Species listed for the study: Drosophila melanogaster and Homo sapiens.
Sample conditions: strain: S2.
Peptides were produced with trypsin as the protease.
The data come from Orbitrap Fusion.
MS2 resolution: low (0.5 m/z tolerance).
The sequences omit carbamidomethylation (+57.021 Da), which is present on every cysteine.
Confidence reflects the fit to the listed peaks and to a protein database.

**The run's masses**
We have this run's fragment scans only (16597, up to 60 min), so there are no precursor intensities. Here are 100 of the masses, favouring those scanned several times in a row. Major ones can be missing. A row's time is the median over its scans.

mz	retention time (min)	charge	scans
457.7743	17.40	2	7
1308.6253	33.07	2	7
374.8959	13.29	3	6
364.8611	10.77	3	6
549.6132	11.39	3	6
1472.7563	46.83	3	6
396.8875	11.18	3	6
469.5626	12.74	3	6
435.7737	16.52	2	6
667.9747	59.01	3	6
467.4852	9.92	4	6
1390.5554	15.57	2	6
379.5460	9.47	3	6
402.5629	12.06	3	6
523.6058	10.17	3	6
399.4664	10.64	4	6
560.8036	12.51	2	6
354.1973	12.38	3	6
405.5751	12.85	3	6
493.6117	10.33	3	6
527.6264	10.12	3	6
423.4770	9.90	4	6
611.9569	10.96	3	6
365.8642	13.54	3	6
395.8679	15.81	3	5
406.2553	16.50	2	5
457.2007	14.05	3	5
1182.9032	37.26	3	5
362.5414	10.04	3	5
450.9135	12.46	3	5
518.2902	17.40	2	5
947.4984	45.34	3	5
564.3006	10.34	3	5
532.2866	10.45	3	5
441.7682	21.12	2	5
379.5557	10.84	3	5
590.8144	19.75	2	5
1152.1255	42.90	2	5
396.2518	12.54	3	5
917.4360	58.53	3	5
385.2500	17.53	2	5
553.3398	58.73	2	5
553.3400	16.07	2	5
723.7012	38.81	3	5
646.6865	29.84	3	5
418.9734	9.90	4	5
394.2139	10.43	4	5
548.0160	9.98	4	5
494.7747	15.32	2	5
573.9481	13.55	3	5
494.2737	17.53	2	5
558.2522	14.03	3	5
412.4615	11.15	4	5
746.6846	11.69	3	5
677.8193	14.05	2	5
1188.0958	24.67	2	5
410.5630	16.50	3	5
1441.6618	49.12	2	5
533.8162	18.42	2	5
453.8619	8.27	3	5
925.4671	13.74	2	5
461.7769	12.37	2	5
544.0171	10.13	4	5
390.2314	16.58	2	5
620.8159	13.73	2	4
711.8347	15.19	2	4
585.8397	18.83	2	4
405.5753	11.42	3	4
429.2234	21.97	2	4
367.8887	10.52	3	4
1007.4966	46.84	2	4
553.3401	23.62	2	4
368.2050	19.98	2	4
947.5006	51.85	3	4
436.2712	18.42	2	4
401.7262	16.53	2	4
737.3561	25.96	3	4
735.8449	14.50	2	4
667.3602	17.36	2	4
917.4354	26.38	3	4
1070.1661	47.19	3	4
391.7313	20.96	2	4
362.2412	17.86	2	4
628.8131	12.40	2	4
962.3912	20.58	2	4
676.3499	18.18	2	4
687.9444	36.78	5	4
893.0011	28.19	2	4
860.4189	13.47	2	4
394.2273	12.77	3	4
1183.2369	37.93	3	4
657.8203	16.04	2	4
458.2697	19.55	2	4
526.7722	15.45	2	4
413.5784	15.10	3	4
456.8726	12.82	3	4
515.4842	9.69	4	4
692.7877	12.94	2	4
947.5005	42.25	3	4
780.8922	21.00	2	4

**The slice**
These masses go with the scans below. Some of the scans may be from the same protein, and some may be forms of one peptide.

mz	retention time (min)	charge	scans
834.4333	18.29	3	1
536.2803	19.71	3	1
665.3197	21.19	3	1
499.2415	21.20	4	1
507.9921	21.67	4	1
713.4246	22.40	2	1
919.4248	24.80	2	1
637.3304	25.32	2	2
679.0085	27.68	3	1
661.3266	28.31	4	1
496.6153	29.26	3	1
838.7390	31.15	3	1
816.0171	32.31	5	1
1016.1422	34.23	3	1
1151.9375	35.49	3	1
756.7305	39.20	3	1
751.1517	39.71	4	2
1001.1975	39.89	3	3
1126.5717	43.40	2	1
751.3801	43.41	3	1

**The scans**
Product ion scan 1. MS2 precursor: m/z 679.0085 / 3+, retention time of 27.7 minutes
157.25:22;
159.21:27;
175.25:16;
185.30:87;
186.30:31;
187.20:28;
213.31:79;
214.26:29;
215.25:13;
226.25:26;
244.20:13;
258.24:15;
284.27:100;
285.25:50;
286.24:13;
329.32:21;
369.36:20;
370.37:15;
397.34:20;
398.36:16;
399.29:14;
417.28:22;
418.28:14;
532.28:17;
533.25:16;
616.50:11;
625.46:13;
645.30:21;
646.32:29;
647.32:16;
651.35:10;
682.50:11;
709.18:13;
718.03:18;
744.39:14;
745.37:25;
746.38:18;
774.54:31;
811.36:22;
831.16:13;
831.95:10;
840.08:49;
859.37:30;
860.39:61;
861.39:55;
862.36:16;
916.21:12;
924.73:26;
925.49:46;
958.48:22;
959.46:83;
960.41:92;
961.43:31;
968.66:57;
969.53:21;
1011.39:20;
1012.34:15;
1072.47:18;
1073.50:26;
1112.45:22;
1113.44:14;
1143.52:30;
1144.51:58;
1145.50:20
Rank 1: VSGLMLANHTSICSLFER
Probability correct: 99%
From: Tubulin gamma-1 chain (gammaTub23C, P23257)
Annotated peaks: y1 = 175.25, y5 = 651.35, y6 = 811.36, y8 = 1011.39, y9 = 1112.45, y10++ = 625.46, y11++ = 682.50, y12++ = 718.03, y13++ = 774.54, y14++ = 840.08, y17++ = 968.66, y17+++ = 646.32, b3 = 244.20, a2 = 159.21, y3++ or b3-H2O = 226.25, y8 iso1 = 1012.34, y9 iso1 = 1113.44

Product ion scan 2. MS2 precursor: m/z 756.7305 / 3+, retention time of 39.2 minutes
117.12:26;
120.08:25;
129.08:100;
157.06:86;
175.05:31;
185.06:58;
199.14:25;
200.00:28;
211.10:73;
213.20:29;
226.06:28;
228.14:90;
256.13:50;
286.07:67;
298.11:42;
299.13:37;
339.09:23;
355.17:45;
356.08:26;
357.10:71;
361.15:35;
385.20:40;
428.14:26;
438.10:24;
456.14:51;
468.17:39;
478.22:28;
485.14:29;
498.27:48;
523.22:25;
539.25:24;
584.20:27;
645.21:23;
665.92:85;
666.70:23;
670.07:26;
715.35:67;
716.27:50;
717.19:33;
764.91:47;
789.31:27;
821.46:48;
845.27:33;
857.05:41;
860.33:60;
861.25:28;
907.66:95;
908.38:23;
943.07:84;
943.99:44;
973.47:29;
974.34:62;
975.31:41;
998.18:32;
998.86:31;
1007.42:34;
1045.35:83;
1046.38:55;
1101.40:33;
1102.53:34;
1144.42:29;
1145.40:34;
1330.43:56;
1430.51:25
Rank 1: GVVQATALVVGEVAEEAFHWR
Probability correct: 99%
From: Multifunctional protein r (r, P05990)
Annotated peaks: y1 = 175.05, y2 = 361.15, y4 = 645.21, y5 = 716.27, y6 = 845.27, y7 = 974.34, y8 = 1045.35, y8++ = 523.22, y9 = 1144.42, y11 = 1330.43, y11++ = 665.92, y12++ = 715.35, y13++ = 764.91, y14++ = 821.46, y15++ = 857.05, y16++ = 907.66, y17++ = 943.07, y18++ = 1007.42, b2 = 157.06, b3 = 256.13, b6-NH3 = 539.25, a2 = 129.08, a3 = 228.14, b5-NH3 or y11-H2O+++ = 438.10, y3 or b11++ = 498.27, immonium F = 120.08, y7 iso1 = 975.31, y8 iso1 = 1046.38

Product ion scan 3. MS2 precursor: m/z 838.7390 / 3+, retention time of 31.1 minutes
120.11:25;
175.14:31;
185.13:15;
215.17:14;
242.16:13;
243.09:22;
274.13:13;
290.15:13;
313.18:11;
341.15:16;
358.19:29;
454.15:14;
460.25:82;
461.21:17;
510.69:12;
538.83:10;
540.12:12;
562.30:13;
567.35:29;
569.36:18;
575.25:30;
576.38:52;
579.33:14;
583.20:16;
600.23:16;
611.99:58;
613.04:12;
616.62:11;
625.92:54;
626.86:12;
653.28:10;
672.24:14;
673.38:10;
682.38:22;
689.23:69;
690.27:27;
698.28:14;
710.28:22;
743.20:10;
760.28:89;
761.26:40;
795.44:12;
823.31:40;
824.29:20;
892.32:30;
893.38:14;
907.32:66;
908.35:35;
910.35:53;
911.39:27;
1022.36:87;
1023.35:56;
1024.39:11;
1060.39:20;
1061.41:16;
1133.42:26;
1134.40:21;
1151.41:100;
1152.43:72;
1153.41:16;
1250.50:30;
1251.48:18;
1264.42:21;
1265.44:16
Rank 1: LCLEHGISPSGVLEDFANDGLDR
Probability correct: 99%
From: Tubulin gamma-1 chain (gammaTub23C, P23257)
Annotated peaks: y1 = 175.14, y2 = 290.15, y4 = 460.25, y5 = 575.25, y6 = 689.23, y7 = 760.28, y8 = 907.32, y8++ = 454.15, y9 = 1022.36, y10 = 1151.41, y11 = 1264.42, b2 = 274.13, b5 = 653.28, b6 = 710.28, b7 = 823.31, b8 = 910.35, b11++ = 576.38, b12 = 1250.50, b12++ = 625.92, y6-NH3 = 672.24, y7-NH3 = 743.20, b8-H2O = 892.32, y12++ or b13++ = 682.38, y10-H2O or b11-H2O = 1133.42, immonium F = 120.11, y4 iso1 = 461.21, y6 iso1 = 690.27, y7 iso1 = 761.26, b7 iso1 = 824.29, b8-H2O iso1 = 893.38, y8 iso1 = 908.35, b8 iso1 = 911.39, y9 iso1 = 1023.35, y10 iso1 = 1152.43, b12 iso1 = 1251.48, y11 iso1 = 1265.44

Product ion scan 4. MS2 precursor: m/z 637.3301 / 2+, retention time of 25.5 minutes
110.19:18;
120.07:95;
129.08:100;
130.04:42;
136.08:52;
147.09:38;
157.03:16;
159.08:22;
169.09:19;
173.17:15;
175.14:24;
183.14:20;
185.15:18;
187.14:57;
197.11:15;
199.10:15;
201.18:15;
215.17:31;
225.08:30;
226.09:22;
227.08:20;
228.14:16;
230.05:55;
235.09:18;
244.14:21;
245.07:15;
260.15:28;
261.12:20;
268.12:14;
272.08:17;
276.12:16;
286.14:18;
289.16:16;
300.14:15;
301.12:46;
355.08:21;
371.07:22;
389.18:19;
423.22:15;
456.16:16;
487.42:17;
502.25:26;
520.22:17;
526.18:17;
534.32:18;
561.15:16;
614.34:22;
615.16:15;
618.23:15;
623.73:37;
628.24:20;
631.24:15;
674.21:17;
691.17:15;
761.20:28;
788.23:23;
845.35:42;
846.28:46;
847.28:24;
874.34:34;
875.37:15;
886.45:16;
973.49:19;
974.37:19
Rank 1: DNAVISNLWNK
Probability correct: 99%
From: LD10772p (Dmel\CG10979, Q9VNI5)
Annotated peaks: y1 = 147.09, y2 = 261.12, y5 = 674.21, y7 = 874.34, y8 = 973.49, y8++ = 487.42, b2 = 230.05, b3 = 301.12, y1-H2O = 129.08, y2-NH3 = 244.14, precursor-H2O++ = 628.24, immonium W = 159.08, y7 iso1 = 875.37

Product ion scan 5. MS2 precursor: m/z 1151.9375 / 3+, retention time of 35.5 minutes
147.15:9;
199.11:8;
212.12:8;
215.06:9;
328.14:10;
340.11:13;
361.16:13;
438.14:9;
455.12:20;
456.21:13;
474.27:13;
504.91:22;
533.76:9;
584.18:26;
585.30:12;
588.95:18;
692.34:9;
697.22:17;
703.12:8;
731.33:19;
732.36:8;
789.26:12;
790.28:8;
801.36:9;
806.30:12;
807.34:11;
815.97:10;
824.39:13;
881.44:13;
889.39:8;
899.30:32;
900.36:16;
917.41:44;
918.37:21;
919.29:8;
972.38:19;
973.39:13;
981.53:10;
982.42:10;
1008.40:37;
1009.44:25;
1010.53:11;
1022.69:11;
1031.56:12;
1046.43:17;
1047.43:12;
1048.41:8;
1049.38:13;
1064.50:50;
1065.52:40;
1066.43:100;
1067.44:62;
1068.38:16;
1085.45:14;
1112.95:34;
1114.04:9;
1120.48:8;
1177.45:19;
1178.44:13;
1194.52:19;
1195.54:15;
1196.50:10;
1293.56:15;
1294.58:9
Rank 1: KLIQTFSVFPNQDEISDVVVQPYNSMLTLK
Probability correct: 99%
From: Tubulin gamma-1 chain (gammaTub23C, P23257)
Annotated peaks: y3 = 361.16, y4 = 474.27, y6 = 692.34, y7 = 806.30, y9 = 1066.43, y9++ = 533.76, y10 = 1194.52, y11 = 1293.56, b5 = 584.18, b6 = 731.33, b8 = 917.41, b9 = 1064.50, b14++ = 824.39, b17++ = 982.42, b18++ = 1031.56, y7-NH3 = 789.26, y9-NH3 = 1049.38, y10-NH3 = 1177.45, b7-NH3 = 801.36, b9-H2O = 1046.43, b5 iso1 = 585.30, b6 iso1 = 732.36, b8 iso1 = 918.37, b9-H2O iso1 = 1047.43, b9 iso1 = 1065.52, y9 iso1 = 1067.44, y10-NH3 iso1 = 1178.44, y11 iso1 = 1294.58

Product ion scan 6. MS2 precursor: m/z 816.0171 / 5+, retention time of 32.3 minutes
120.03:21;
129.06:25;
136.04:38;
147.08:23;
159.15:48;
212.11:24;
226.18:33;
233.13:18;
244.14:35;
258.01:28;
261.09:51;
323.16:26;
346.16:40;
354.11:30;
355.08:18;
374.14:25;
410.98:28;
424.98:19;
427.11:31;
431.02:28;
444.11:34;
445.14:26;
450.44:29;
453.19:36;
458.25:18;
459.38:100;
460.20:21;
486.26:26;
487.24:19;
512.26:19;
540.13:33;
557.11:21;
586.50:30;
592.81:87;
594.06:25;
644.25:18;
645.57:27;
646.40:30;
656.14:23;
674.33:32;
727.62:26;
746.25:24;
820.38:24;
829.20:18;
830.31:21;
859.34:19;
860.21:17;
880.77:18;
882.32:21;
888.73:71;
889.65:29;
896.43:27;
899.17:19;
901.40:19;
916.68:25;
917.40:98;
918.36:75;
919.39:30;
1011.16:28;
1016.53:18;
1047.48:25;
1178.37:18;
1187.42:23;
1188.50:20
Rank 1: QEWIVEDTIGNWWRPNFEPPQYPYIPPHITKPK
Probability correct: 90%
From: Cleavage and polyadenylation specificity factor subunit 5 (Cpsf5, Q0E8G6)
Annotated peaks: y1 = 147.08, y2 = 244.14, y5 = 586.50, y7 = 820.38, y7++ = 410.98, y8 = 917.40, y8++ = 459.38, y12++ = 727.62, y15++ = 888.73, b2 = 258.01, b3 = 444.11, b4 = 557.11, b5 = 656.14, y1-H2O = 129.06, y2-H2O = 226.18, b3-NH3 = 427.11, b7-H2O = 882.32, immonium F = 120.03, immonium Y = 136.04, immonium W = 159.15

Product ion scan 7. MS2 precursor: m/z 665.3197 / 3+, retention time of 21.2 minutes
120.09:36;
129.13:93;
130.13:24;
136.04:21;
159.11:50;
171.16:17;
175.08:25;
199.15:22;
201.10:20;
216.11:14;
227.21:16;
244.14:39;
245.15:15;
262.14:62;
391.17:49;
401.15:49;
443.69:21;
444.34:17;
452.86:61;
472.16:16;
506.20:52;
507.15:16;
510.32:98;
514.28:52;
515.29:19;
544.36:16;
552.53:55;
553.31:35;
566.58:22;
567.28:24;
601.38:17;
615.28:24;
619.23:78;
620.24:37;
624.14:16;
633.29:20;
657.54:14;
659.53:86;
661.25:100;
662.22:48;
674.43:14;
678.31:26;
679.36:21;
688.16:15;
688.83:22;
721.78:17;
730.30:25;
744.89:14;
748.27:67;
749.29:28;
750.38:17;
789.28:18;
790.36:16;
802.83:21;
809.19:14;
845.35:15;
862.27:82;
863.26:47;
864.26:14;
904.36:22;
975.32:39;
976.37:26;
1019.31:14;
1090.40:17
Rank 1: REDIFKDDLNELDESR
Probability correct: 99%
From: Tubulin gamma-1 chain (gammaTub23C, P23257)
Annotated peaks: y1 = 175.08, y2 = 262.14, y3 = 391.17, y4 = 506.20, y5 = 619.23, y6 = 748.27, y7 = 862.27, y8 = 975.32, y9 = 1090.40, b3 = 401.15, b3++ = 201.10, b4 = 514.28, b5 = 661.25, b6 = 789.28, b7 = 904.36, b7++ = 452.86, b8 = 1019.31, b8++ = 510.32, b9++ = 567.28, b11++ = 688.16, b12++ = 744.89, b13++ = 802.83, y6-H2O = 730.30, y7-NH3 = 845.35, a1 = 129.13, a5 = 633.29, precursor-H2O+++ = 659.53, immonium F = 120.09, y4 iso1 = 507.15, b4 iso1 = 515.29, y5 iso1 = 620.24, b5 iso1 = 662.22, y6 iso1 = 749.29, y7 iso1 = 863.26, y8 iso1 = 976.37

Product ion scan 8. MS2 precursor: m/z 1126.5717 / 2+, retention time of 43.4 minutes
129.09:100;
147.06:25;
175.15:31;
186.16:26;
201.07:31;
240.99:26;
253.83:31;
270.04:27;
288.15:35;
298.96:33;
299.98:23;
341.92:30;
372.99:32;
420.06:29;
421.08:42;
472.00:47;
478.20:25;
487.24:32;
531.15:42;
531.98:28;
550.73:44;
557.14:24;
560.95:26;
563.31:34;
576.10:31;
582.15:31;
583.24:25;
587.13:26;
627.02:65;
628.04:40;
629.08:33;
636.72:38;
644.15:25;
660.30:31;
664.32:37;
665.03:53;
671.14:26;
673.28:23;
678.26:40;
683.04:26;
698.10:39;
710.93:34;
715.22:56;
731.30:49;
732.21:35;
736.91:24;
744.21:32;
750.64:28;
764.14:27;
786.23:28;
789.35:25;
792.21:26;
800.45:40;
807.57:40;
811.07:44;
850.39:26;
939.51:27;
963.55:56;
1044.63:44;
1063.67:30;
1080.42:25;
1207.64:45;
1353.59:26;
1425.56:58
Rank 1: ATDENIALAFQDLSVLMAMAK
Probability correct: 99%
From: Vacuolar protein-sorting-associated protein 36 (Vps36, Q9VU87)
Annotated peaks: y1 = 147.06, y4 = 420.06, y6 = 664.32, y8 = 850.39, y9 = 963.55, y12 = 1353.59, b3 = 288.15, b5 = 531.15, b6 = 644.15, b7 = 715.22, y1-H2O = 129.09, b3-H2O = 270.04

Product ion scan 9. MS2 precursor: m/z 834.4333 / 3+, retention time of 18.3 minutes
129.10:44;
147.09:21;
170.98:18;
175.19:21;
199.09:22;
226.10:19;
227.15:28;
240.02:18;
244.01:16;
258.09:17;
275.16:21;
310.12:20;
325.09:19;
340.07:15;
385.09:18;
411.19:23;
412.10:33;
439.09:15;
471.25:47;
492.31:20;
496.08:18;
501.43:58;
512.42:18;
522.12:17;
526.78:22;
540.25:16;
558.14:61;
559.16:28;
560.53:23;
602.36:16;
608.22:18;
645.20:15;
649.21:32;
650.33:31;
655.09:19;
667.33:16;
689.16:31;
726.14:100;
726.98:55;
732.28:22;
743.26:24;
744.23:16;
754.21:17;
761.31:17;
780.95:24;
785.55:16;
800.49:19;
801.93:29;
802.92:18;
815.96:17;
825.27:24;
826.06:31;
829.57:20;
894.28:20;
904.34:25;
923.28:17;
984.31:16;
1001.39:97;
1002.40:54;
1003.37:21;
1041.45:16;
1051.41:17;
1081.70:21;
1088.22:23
Rank 1: LLLAQQQQQSTSSSPATSSSPVQK
Probability correct: 99%
From: Nucleosome-remodeling factor subunit NURF301 (E(bx), Q9W0T1)
Annotated peaks: y1 = 147.09, y2 = 275.16, y4 = 471.25, y5 = 558.14, y6 = 645.20, y7 = 732.28, y9 = 904.34, y10 = 1001.39, y10++ = 501.43, y15++ = 726.14, y21++ = 1081.70, b2 = 227.15, b3 = 340.07, b4 = 411.19, b6 = 667.33, b9 = 1051.41, y5-H2O = 540.25, y16-H2O++ = 780.95, b16-H2O++ = 826.06, a2 = 199.09, y5 iso1 = 559.16, y10 iso1 = 1002.40

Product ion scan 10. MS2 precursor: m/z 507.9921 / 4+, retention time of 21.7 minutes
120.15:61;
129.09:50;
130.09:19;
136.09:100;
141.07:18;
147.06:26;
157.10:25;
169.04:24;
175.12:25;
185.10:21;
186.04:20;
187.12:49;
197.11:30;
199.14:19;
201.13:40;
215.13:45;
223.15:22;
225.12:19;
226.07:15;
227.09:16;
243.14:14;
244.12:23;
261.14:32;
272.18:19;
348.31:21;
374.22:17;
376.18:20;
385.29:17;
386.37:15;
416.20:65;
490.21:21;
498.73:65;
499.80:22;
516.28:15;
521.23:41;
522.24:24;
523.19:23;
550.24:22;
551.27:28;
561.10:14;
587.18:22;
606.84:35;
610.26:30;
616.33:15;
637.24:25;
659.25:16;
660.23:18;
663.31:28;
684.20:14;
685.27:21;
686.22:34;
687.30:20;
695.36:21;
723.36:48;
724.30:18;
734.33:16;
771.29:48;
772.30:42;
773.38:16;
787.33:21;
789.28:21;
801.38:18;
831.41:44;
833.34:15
Rank 1: KDVFFYQADDDHYIPR
Probability correct: 99%
From: Tubulin gamma-1 chain (gammaTub23C, P23257)
Annotated peaks: y1 = 175.12, y2 = 272.18, y3 = 385.29, y5 = 685.27, y9++ = 551.27, b2 = 244.12, b4 = 490.21, b5 = 637.24, y1-H2O = 157.10, b2-NH3 = 227.09, immonium F = 120.15, immonium Y = 136.09

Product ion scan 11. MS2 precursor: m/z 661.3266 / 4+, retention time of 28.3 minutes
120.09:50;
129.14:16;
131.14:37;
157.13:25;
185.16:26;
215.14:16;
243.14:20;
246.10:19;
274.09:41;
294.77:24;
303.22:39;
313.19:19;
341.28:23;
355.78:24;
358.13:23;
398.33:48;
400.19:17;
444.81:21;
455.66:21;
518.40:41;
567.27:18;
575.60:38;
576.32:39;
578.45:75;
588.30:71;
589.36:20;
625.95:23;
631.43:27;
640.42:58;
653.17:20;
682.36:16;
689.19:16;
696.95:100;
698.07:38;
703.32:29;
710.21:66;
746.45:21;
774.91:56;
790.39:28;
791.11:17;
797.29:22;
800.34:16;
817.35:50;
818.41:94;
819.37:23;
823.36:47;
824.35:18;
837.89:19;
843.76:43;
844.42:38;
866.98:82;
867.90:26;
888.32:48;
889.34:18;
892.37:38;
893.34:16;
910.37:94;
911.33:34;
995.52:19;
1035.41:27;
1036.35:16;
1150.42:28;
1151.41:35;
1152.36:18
Against scan 3, this peptide measures about 128.08 Da heavier. Recurring here: scan 3's b2, b5, b6, b7, b11++ and b12++. Shifted by that mass: scan 3's y1 to 303.22 (y2 here), y4 to 588.30 (y5 here), y5 to 703.32 (y6 here), y6 to 817.35 (y7 here), y7 to 888.32 (y8 here).
Rank 1: LCLEHGISPSGVLEDFANDGLDRK
Probability correct: 99%
From: Tubulin gamma-1 chain (gammaTub23C, P23257)
Annotated peaks: y2 = 303.22, y5 = 588.30, y5++ = 294.77, y6 = 703.32, y7 = 817.35, y8 = 888.32, y8++ = 444.81, y9 = 1035.41, y9++ = 518.40, y10 = 1150.42, y11++ = 640.42, y12++ = 696.95, y13++ = 746.45, y14++ = 774.91, y15++ = 818.41, y16++ = 866.98, y16+++ = 578.45, y19++ = 995.52, y22+++ = 790.39, y23+++ = 843.76, b2 = 274.09, b5 = 653.17, b6 = 710.21, b6++ = 355.78, b7 = 823.36, b8++ = 455.66, b11 = 1151.41, b11++ = 576.32, b12++ = 625.95, b13++ = 682.36, y3-H2O = 400.19, y7-NH3 = 800.34, b8-H2O = 892.37, a2 = 246.10, b8 or y17++ = 910.37, immonium F = 120.09, y5 iso1 = 589.36, b7 iso1 = 824.35, y8 iso1 = 889.34, b8-H2O iso1 = 893.34, y9 iso1 = 1036.35, b11 iso1 = 1152.36

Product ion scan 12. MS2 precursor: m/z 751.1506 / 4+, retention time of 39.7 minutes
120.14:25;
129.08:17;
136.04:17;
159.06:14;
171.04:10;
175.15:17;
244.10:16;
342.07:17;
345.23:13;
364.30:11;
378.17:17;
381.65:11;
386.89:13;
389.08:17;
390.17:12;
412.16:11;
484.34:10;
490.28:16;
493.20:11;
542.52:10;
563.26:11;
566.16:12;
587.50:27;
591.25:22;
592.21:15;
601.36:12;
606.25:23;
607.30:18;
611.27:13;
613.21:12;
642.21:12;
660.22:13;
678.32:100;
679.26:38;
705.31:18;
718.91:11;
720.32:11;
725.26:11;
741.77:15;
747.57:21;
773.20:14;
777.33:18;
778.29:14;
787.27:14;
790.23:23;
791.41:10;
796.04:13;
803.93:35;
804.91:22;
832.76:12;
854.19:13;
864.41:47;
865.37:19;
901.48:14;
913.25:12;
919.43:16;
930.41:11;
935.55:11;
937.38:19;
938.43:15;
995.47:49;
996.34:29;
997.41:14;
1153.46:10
Rank 1: LHIQNPSFSQINNLVSTIMSVSTTTLR
Probability correct: 99%
From: Tubulin gamma-1 chain (gammaTub23C, P23257)
Annotated peaks: y1 = 175.15, y3 = 389.08, y4 = 490.28, y5 = 591.25, y6 = 678.32, y7 = 777.33, y8 = 864.41, y9 = 995.47, b3 = 364.30, b5 = 606.25, b8 = 937.38, b13++ = 747.57, b14++ = 803.93, b8-H2O = 919.43, immonium F = 120.14, y6 iso1 = 679.26, y8 iso1 = 865.37, y9 iso1 = 996.34

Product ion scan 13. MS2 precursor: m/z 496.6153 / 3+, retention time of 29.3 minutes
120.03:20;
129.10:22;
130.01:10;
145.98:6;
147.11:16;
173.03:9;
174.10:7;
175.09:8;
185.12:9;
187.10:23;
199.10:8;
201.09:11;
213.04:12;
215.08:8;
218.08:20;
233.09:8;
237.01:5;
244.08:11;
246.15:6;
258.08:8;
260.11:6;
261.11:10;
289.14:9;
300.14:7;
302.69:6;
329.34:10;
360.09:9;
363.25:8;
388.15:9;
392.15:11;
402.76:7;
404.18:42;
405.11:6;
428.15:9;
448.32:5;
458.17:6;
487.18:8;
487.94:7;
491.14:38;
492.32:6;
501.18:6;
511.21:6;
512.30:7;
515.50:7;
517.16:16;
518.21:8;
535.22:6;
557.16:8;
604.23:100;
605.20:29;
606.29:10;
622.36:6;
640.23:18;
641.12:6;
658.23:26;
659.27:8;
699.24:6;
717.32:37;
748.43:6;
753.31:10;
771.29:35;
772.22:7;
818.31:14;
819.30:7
Rank 1: KDAIETLLSLGEAK
Probability correct: 99%
From: Signal recognition particle subunit SRP72 (Srp72, Q5BHY9)
Annotated peaks: y1 = 147.11, y2 = 218.08, y4 = 404.18, y5 = 517.16, y6 = 604.23, y6++ = 302.69, y7 = 717.32, b2 = 244.08, b4 = 428.15, b4++ = 215.08, b5 = 557.16, b6 = 658.23, b7 = 771.29, y1-H2O = 129.10, b6-H2O = 640.23, b7-H2O = 753.31, y4 iso1 = 405.11, y6 iso1 = 605.20, b6-H2O iso1 = 641.12, b6 iso1 = 659.27, b7 iso1 = 772.22

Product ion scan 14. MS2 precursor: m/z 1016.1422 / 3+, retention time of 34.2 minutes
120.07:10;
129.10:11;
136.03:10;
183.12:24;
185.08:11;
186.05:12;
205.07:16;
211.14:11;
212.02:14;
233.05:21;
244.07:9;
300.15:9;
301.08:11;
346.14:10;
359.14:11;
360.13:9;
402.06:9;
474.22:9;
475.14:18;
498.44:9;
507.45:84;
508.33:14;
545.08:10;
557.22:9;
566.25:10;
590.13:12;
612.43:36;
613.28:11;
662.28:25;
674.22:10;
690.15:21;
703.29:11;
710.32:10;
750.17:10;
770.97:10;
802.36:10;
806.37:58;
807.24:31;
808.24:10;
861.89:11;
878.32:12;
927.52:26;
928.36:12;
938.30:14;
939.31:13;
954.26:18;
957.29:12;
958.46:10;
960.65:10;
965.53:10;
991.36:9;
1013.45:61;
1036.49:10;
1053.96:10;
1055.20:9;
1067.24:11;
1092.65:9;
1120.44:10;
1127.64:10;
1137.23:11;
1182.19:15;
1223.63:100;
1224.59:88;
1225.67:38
Rank 1: TMLEDCGMEDDENAIVPLPNVNSTILR
Probability correct: 99%
From: GEO01111p1 (SkpA, O77430)
Annotated peaks: y6 = 703.29, y7 = 802.36, y9 = 1013.45, y9++ = 507.45, y11 = 1223.63, y11++ = 612.43, y20++ = 1120.44, b2 = 233.05, b3 = 346.14, b4 = 475.14, b5 = 590.13, b6 = 750.17, b8 = 938.30, b9 = 1067.24, b10 = 1182.19, b13++ = 770.97, b14++ = 806.37, a2 = 205.07, y11 iso1 = 1224.59

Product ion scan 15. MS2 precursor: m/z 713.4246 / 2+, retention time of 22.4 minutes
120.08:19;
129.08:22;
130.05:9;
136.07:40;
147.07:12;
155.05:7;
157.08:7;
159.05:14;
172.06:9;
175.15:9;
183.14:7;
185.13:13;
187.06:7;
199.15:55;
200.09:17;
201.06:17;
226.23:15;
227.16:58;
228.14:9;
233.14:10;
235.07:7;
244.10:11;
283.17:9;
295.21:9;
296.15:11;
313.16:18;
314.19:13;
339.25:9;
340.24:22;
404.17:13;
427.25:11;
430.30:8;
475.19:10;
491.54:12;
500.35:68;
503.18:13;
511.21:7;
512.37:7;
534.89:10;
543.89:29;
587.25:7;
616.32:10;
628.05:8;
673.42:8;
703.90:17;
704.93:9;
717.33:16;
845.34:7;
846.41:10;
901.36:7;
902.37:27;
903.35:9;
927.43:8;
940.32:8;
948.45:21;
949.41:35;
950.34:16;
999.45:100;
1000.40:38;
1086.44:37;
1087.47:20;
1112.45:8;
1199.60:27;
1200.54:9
Rank 1: IILSPGQTIVTQR
Probability correct: 99%
From: Nucleosome-remodeling factor subunit NURF301 (E(bx), Q9W0T1)
Annotated peaks: y1 = 175.15, y3 = 404.17, y4 = 503.18, y5 = 616.32, y6 = 717.33, y7 = 845.34, y8 = 902.37, y9 = 999.45, y9++ = 500.35, y10 = 1086.44, y10++ = 543.89, y11 = 1199.60, b2 = 227.16, b3 = 340.24, b4 = 427.25, y1-H2O = 157.08, a2 = 199.15, y8 iso1 = 903.35, y9 iso1 = 1000.40, y10 iso1 = 1087.47, y11 iso1 = 1200.54

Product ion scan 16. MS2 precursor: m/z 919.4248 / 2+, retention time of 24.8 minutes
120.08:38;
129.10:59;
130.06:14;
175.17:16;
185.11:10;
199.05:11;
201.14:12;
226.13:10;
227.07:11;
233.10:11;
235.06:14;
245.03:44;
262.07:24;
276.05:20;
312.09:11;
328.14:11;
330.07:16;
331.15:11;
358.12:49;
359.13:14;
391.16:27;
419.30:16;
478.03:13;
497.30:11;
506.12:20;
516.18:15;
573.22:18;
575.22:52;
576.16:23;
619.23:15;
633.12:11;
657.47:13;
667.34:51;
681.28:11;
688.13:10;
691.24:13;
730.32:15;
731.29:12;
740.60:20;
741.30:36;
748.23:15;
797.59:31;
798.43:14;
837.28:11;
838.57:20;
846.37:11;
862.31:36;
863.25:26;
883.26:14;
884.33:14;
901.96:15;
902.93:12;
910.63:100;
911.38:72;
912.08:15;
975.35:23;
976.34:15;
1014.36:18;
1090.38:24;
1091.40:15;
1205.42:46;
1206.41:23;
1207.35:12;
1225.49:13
Against scan 7, this peptide measures about 156.10 Da lighter. Recurring here: scan 7's y1, y2, y3, y4, y5, y7 and y8. Moved by the same mass: scan 7's b3 to 245.03 (b2 here), b4 to 358.12 (b3 here), b6 to 633.12 (b5 here).
Rank 1: EDIFKDDLNELDESR
Probability correct: 99%
From: Tubulin gamma-1 chain (gammaTub23C, P23257)
Annotated peaks: y1 = 175.17, y2 = 262.07, y3 = 391.16, y4 = 506.12, y5 = 619.23, y7 = 862.31, y8 = 975.35, y10 = 1205.42, y11++ = 667.34, y12++ = 741.30, y13++ = 797.59, b2 = 245.03, b3 = 358.12, b5 = 633.12, b2-H2O = 227.07, a3 = 330.07, b6-H2O or y6-H2O = 730.32, y6 or b6 = 748.23, y9 or b9 = 1090.38, precursor-H2O++ = 910.63, immonium F = 120.08, b3 iso1 = 359.13, y10 iso1 = 1206.41

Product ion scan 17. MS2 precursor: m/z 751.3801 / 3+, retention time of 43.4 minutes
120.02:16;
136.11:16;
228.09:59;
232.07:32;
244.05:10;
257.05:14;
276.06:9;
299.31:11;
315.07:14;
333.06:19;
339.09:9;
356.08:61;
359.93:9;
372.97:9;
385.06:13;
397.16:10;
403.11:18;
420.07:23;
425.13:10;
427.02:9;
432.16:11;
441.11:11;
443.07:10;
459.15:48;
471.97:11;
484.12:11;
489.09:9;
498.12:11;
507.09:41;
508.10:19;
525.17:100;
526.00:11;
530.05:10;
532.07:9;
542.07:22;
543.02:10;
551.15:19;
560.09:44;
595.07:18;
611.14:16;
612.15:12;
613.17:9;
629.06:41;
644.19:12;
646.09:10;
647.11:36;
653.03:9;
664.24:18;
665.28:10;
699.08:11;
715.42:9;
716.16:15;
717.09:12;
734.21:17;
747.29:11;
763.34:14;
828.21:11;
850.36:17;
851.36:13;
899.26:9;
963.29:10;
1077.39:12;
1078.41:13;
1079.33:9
Same neutral mass as scan 8, at another charge and at about the same time. The peaks in common include that scan's b6, b7, y4, y6, y8 and y9.
Rank 1: ATDENIALAFQDLSVLMAMAK
Probability correct: 99%
From: Vacuolar protein-sorting-associated protein 36 (Vps36, Q9VU87)
Annotated peaks: y4 = 420.07, y5 = 551.15, y5++ = 276.06, y6 = 664.24, y7 = 763.34, y8 = 850.36, y9 = 963.29, y10 = 1078.41, b6 = 644.19, b7 = 715.42, b8 = 828.21, b9 = 899.26, y4-NH3 = 403.11, immonium F = 120.02, y6 iso1 = 665.28, y10 iso1 = 1079.33

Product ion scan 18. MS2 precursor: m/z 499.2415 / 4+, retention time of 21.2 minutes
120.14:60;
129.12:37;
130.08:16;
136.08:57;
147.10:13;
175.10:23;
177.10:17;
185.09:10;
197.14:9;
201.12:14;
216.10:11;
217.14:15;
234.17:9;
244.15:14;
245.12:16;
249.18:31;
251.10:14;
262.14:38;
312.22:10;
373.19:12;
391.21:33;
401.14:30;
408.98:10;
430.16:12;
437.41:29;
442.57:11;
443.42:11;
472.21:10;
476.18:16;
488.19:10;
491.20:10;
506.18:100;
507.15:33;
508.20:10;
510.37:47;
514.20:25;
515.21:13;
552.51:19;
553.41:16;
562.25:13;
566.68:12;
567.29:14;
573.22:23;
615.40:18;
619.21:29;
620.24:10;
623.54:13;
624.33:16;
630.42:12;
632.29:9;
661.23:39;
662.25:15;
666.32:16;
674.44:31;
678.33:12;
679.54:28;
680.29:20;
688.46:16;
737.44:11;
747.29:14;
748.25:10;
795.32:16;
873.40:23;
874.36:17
Same neutral mass as scan 7, at another charge and at about the same time. The peaks in common include that scan's b5, b8++, b11++, y1, y2, y3, y4 and y5.
Rank 1: REDIFKDDLNELDESR
Probability correct: 99%
From: Tubulin gamma-1 chain (gammaTub23C, P23257)
Annotated peaks: y1 = 175.10, y2 = 262.14, y3 = 391.21, y4 = 506.18, y5 = 619.21, b3 = 401.14, b3++ = 201.12, b4 = 514.20, b5 = 661.23, b8++ = 510.37, b9++ = 566.68, b11++ = 688.46, y2-H2O = 244.15, y2-NH3 = 245.12, a1 = 129.12, a3 or y3-H2O = 373.19, y8++ or y4-H2O = 488.19, immonium F = 120.14, y4 iso1 = 507.15, y5 iso1 = 620.24, b5 iso1 = 662.25

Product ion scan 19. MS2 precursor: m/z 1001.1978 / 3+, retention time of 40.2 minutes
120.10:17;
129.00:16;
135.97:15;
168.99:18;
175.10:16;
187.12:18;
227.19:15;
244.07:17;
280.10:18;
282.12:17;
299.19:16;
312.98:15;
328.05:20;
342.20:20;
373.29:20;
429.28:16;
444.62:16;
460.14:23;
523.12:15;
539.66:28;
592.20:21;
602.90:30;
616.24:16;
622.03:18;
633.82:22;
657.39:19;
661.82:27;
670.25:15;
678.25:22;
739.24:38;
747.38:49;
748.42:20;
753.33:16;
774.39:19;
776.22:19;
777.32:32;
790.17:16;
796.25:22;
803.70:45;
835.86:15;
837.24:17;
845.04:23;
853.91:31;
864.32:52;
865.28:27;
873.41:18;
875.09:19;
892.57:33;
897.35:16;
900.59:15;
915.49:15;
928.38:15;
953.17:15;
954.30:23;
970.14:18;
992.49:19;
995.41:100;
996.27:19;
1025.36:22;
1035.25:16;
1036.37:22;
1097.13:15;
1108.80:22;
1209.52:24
Same neutral mass as scan 12, at another charge. Recurring here: scan 12's b13++, b14++, y1, y6, y7, y8 and y9.
Rank 1: LHIQNPSFSQINNLVSTIMSVSTTTLR
Probability correct: 90%
From: Tubulin gamma-1 chain (gammaTub23C, P23257)
Annotated peaks: y1 = 175.10, y6 = 678.25, y7 = 777.32, y8 = 864.32, y9 = 995.41, y11 = 1209.52, b7 = 790.17, b13++ = 747.38, b14++ = 803.70, b15++ = 853.91, b16++ = 897.35, immonium F = 120.10, y8 iso1 = 865.28, y9 iso1 = 996.27

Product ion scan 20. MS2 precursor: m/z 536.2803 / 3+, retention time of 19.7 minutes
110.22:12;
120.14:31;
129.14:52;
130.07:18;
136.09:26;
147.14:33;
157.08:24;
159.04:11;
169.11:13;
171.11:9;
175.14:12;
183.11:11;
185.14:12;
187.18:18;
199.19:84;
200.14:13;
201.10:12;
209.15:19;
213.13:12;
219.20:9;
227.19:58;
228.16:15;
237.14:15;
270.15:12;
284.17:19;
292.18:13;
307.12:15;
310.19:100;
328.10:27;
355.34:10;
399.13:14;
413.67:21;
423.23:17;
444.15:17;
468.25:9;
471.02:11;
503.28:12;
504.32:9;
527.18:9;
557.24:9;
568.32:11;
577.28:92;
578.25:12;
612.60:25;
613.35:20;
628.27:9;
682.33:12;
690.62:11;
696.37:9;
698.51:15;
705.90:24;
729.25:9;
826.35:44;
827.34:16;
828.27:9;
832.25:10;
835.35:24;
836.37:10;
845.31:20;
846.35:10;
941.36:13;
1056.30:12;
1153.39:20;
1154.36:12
Rank 1: ILGVAPDDPTALHCK
Probability correct: 99%
From: Signal recognition particle subunit SRP72 (Srp72, Q5BHY9)
Annotated peaks: y1 = 147.14, y2 = 307.12, y3 = 444.15, y4 = 557.24, y5 = 628.27, y6 = 729.25, y7 = 826.35, y7++ = 413.67, y8 = 941.36, y9 = 1056.30, y10 = 1153.39, y10++ = 577.28, b2 = 227.19, b3 = 284.17, y1-H2O = 129.14, b2-H2O = 209.15, a2 = 199.19, y7 iso1 = 827.34, y10 iso1 = 1154.36

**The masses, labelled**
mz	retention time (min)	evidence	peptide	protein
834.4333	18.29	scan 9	LLLAQQQQQSTSSSPATSSSPVQK	E(bx)
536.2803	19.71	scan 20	ILGVAPDDPTALHCK	Srp72
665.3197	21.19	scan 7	REDIFKDDLNELDESR	gammaTub23C
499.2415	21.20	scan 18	REDIFKDDLNELDESR	gammaTub23C
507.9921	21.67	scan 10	KDVFFYQADDDHYIPR	gammaTub23C
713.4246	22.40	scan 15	IILSPGQTIVTQR	E(bx)
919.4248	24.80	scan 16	EDIFKDDLNELDESR	gammaTub23C
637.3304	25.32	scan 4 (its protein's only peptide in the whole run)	DNAVISNLWNK	LD10772p (Q9VNI5) (rests on one peptide)
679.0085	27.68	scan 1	VSGLMLANHTSICSLFER	gammaTub23C
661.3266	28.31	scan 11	LCLEHGISPSGVLEDFANDGLDRK	gammaTub23C
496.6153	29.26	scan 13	KDAIETLLSLGEAK	Srp72
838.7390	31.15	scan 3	LCLEHGISPSGVLEDFANDGLDR	gammaTub23C
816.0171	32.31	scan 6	QEWIVEDTIGNWWRPNFEPPQYPYIPPHITKPK	Cpsf5
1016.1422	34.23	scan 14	TMLEDCGMEDDENAIVPLPNVNSTILR	SkpA
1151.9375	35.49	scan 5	KLIQTFSVFPNQDEISDVVVQPYNSMLTLK	gammaTub23C
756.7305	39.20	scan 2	GVVQATALVVGEVAEEAFHWR	r
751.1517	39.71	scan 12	LHIQNPSFSQINNLVSTIMSVSTTTLR	gammaTub23C
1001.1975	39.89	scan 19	LHIQNPSFSQINNLVSTIMSVSTTTLR	gammaTub23C
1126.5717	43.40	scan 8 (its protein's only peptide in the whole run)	ATDENIALAFQDLSVLMAMAK	Vps36 (rests on one peptide)
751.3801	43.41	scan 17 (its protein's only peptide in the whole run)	ATDENIALAFQDLSVLMAMAK	Vps36 (rests on one peptide)

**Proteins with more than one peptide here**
- Scans 1, 3, 5, 7, 10, 11, 12, 16, 18 and 19: 8 peptides of Tubulin gamma-1 chain (gammaTub23C, P23257). These scans cover residues 25-63, 164-193, 218-244, 378-395 and 415-430 of its 475 residues.
- Scans 9 and 15: 2 peptides of Nucleosome-remodeling factor subunit NURF301 (E(bx), Q9W0T1). These scans cover residues 1703-1726 and 1830-1842 of its 2669 residues.
- Scans 13 and 20: 2 peptides of Signal recognition particle subunit SRP72 (Srp72, Q5BHY9). These scans cover residues 38-52 and 384-397 of its 650 residues.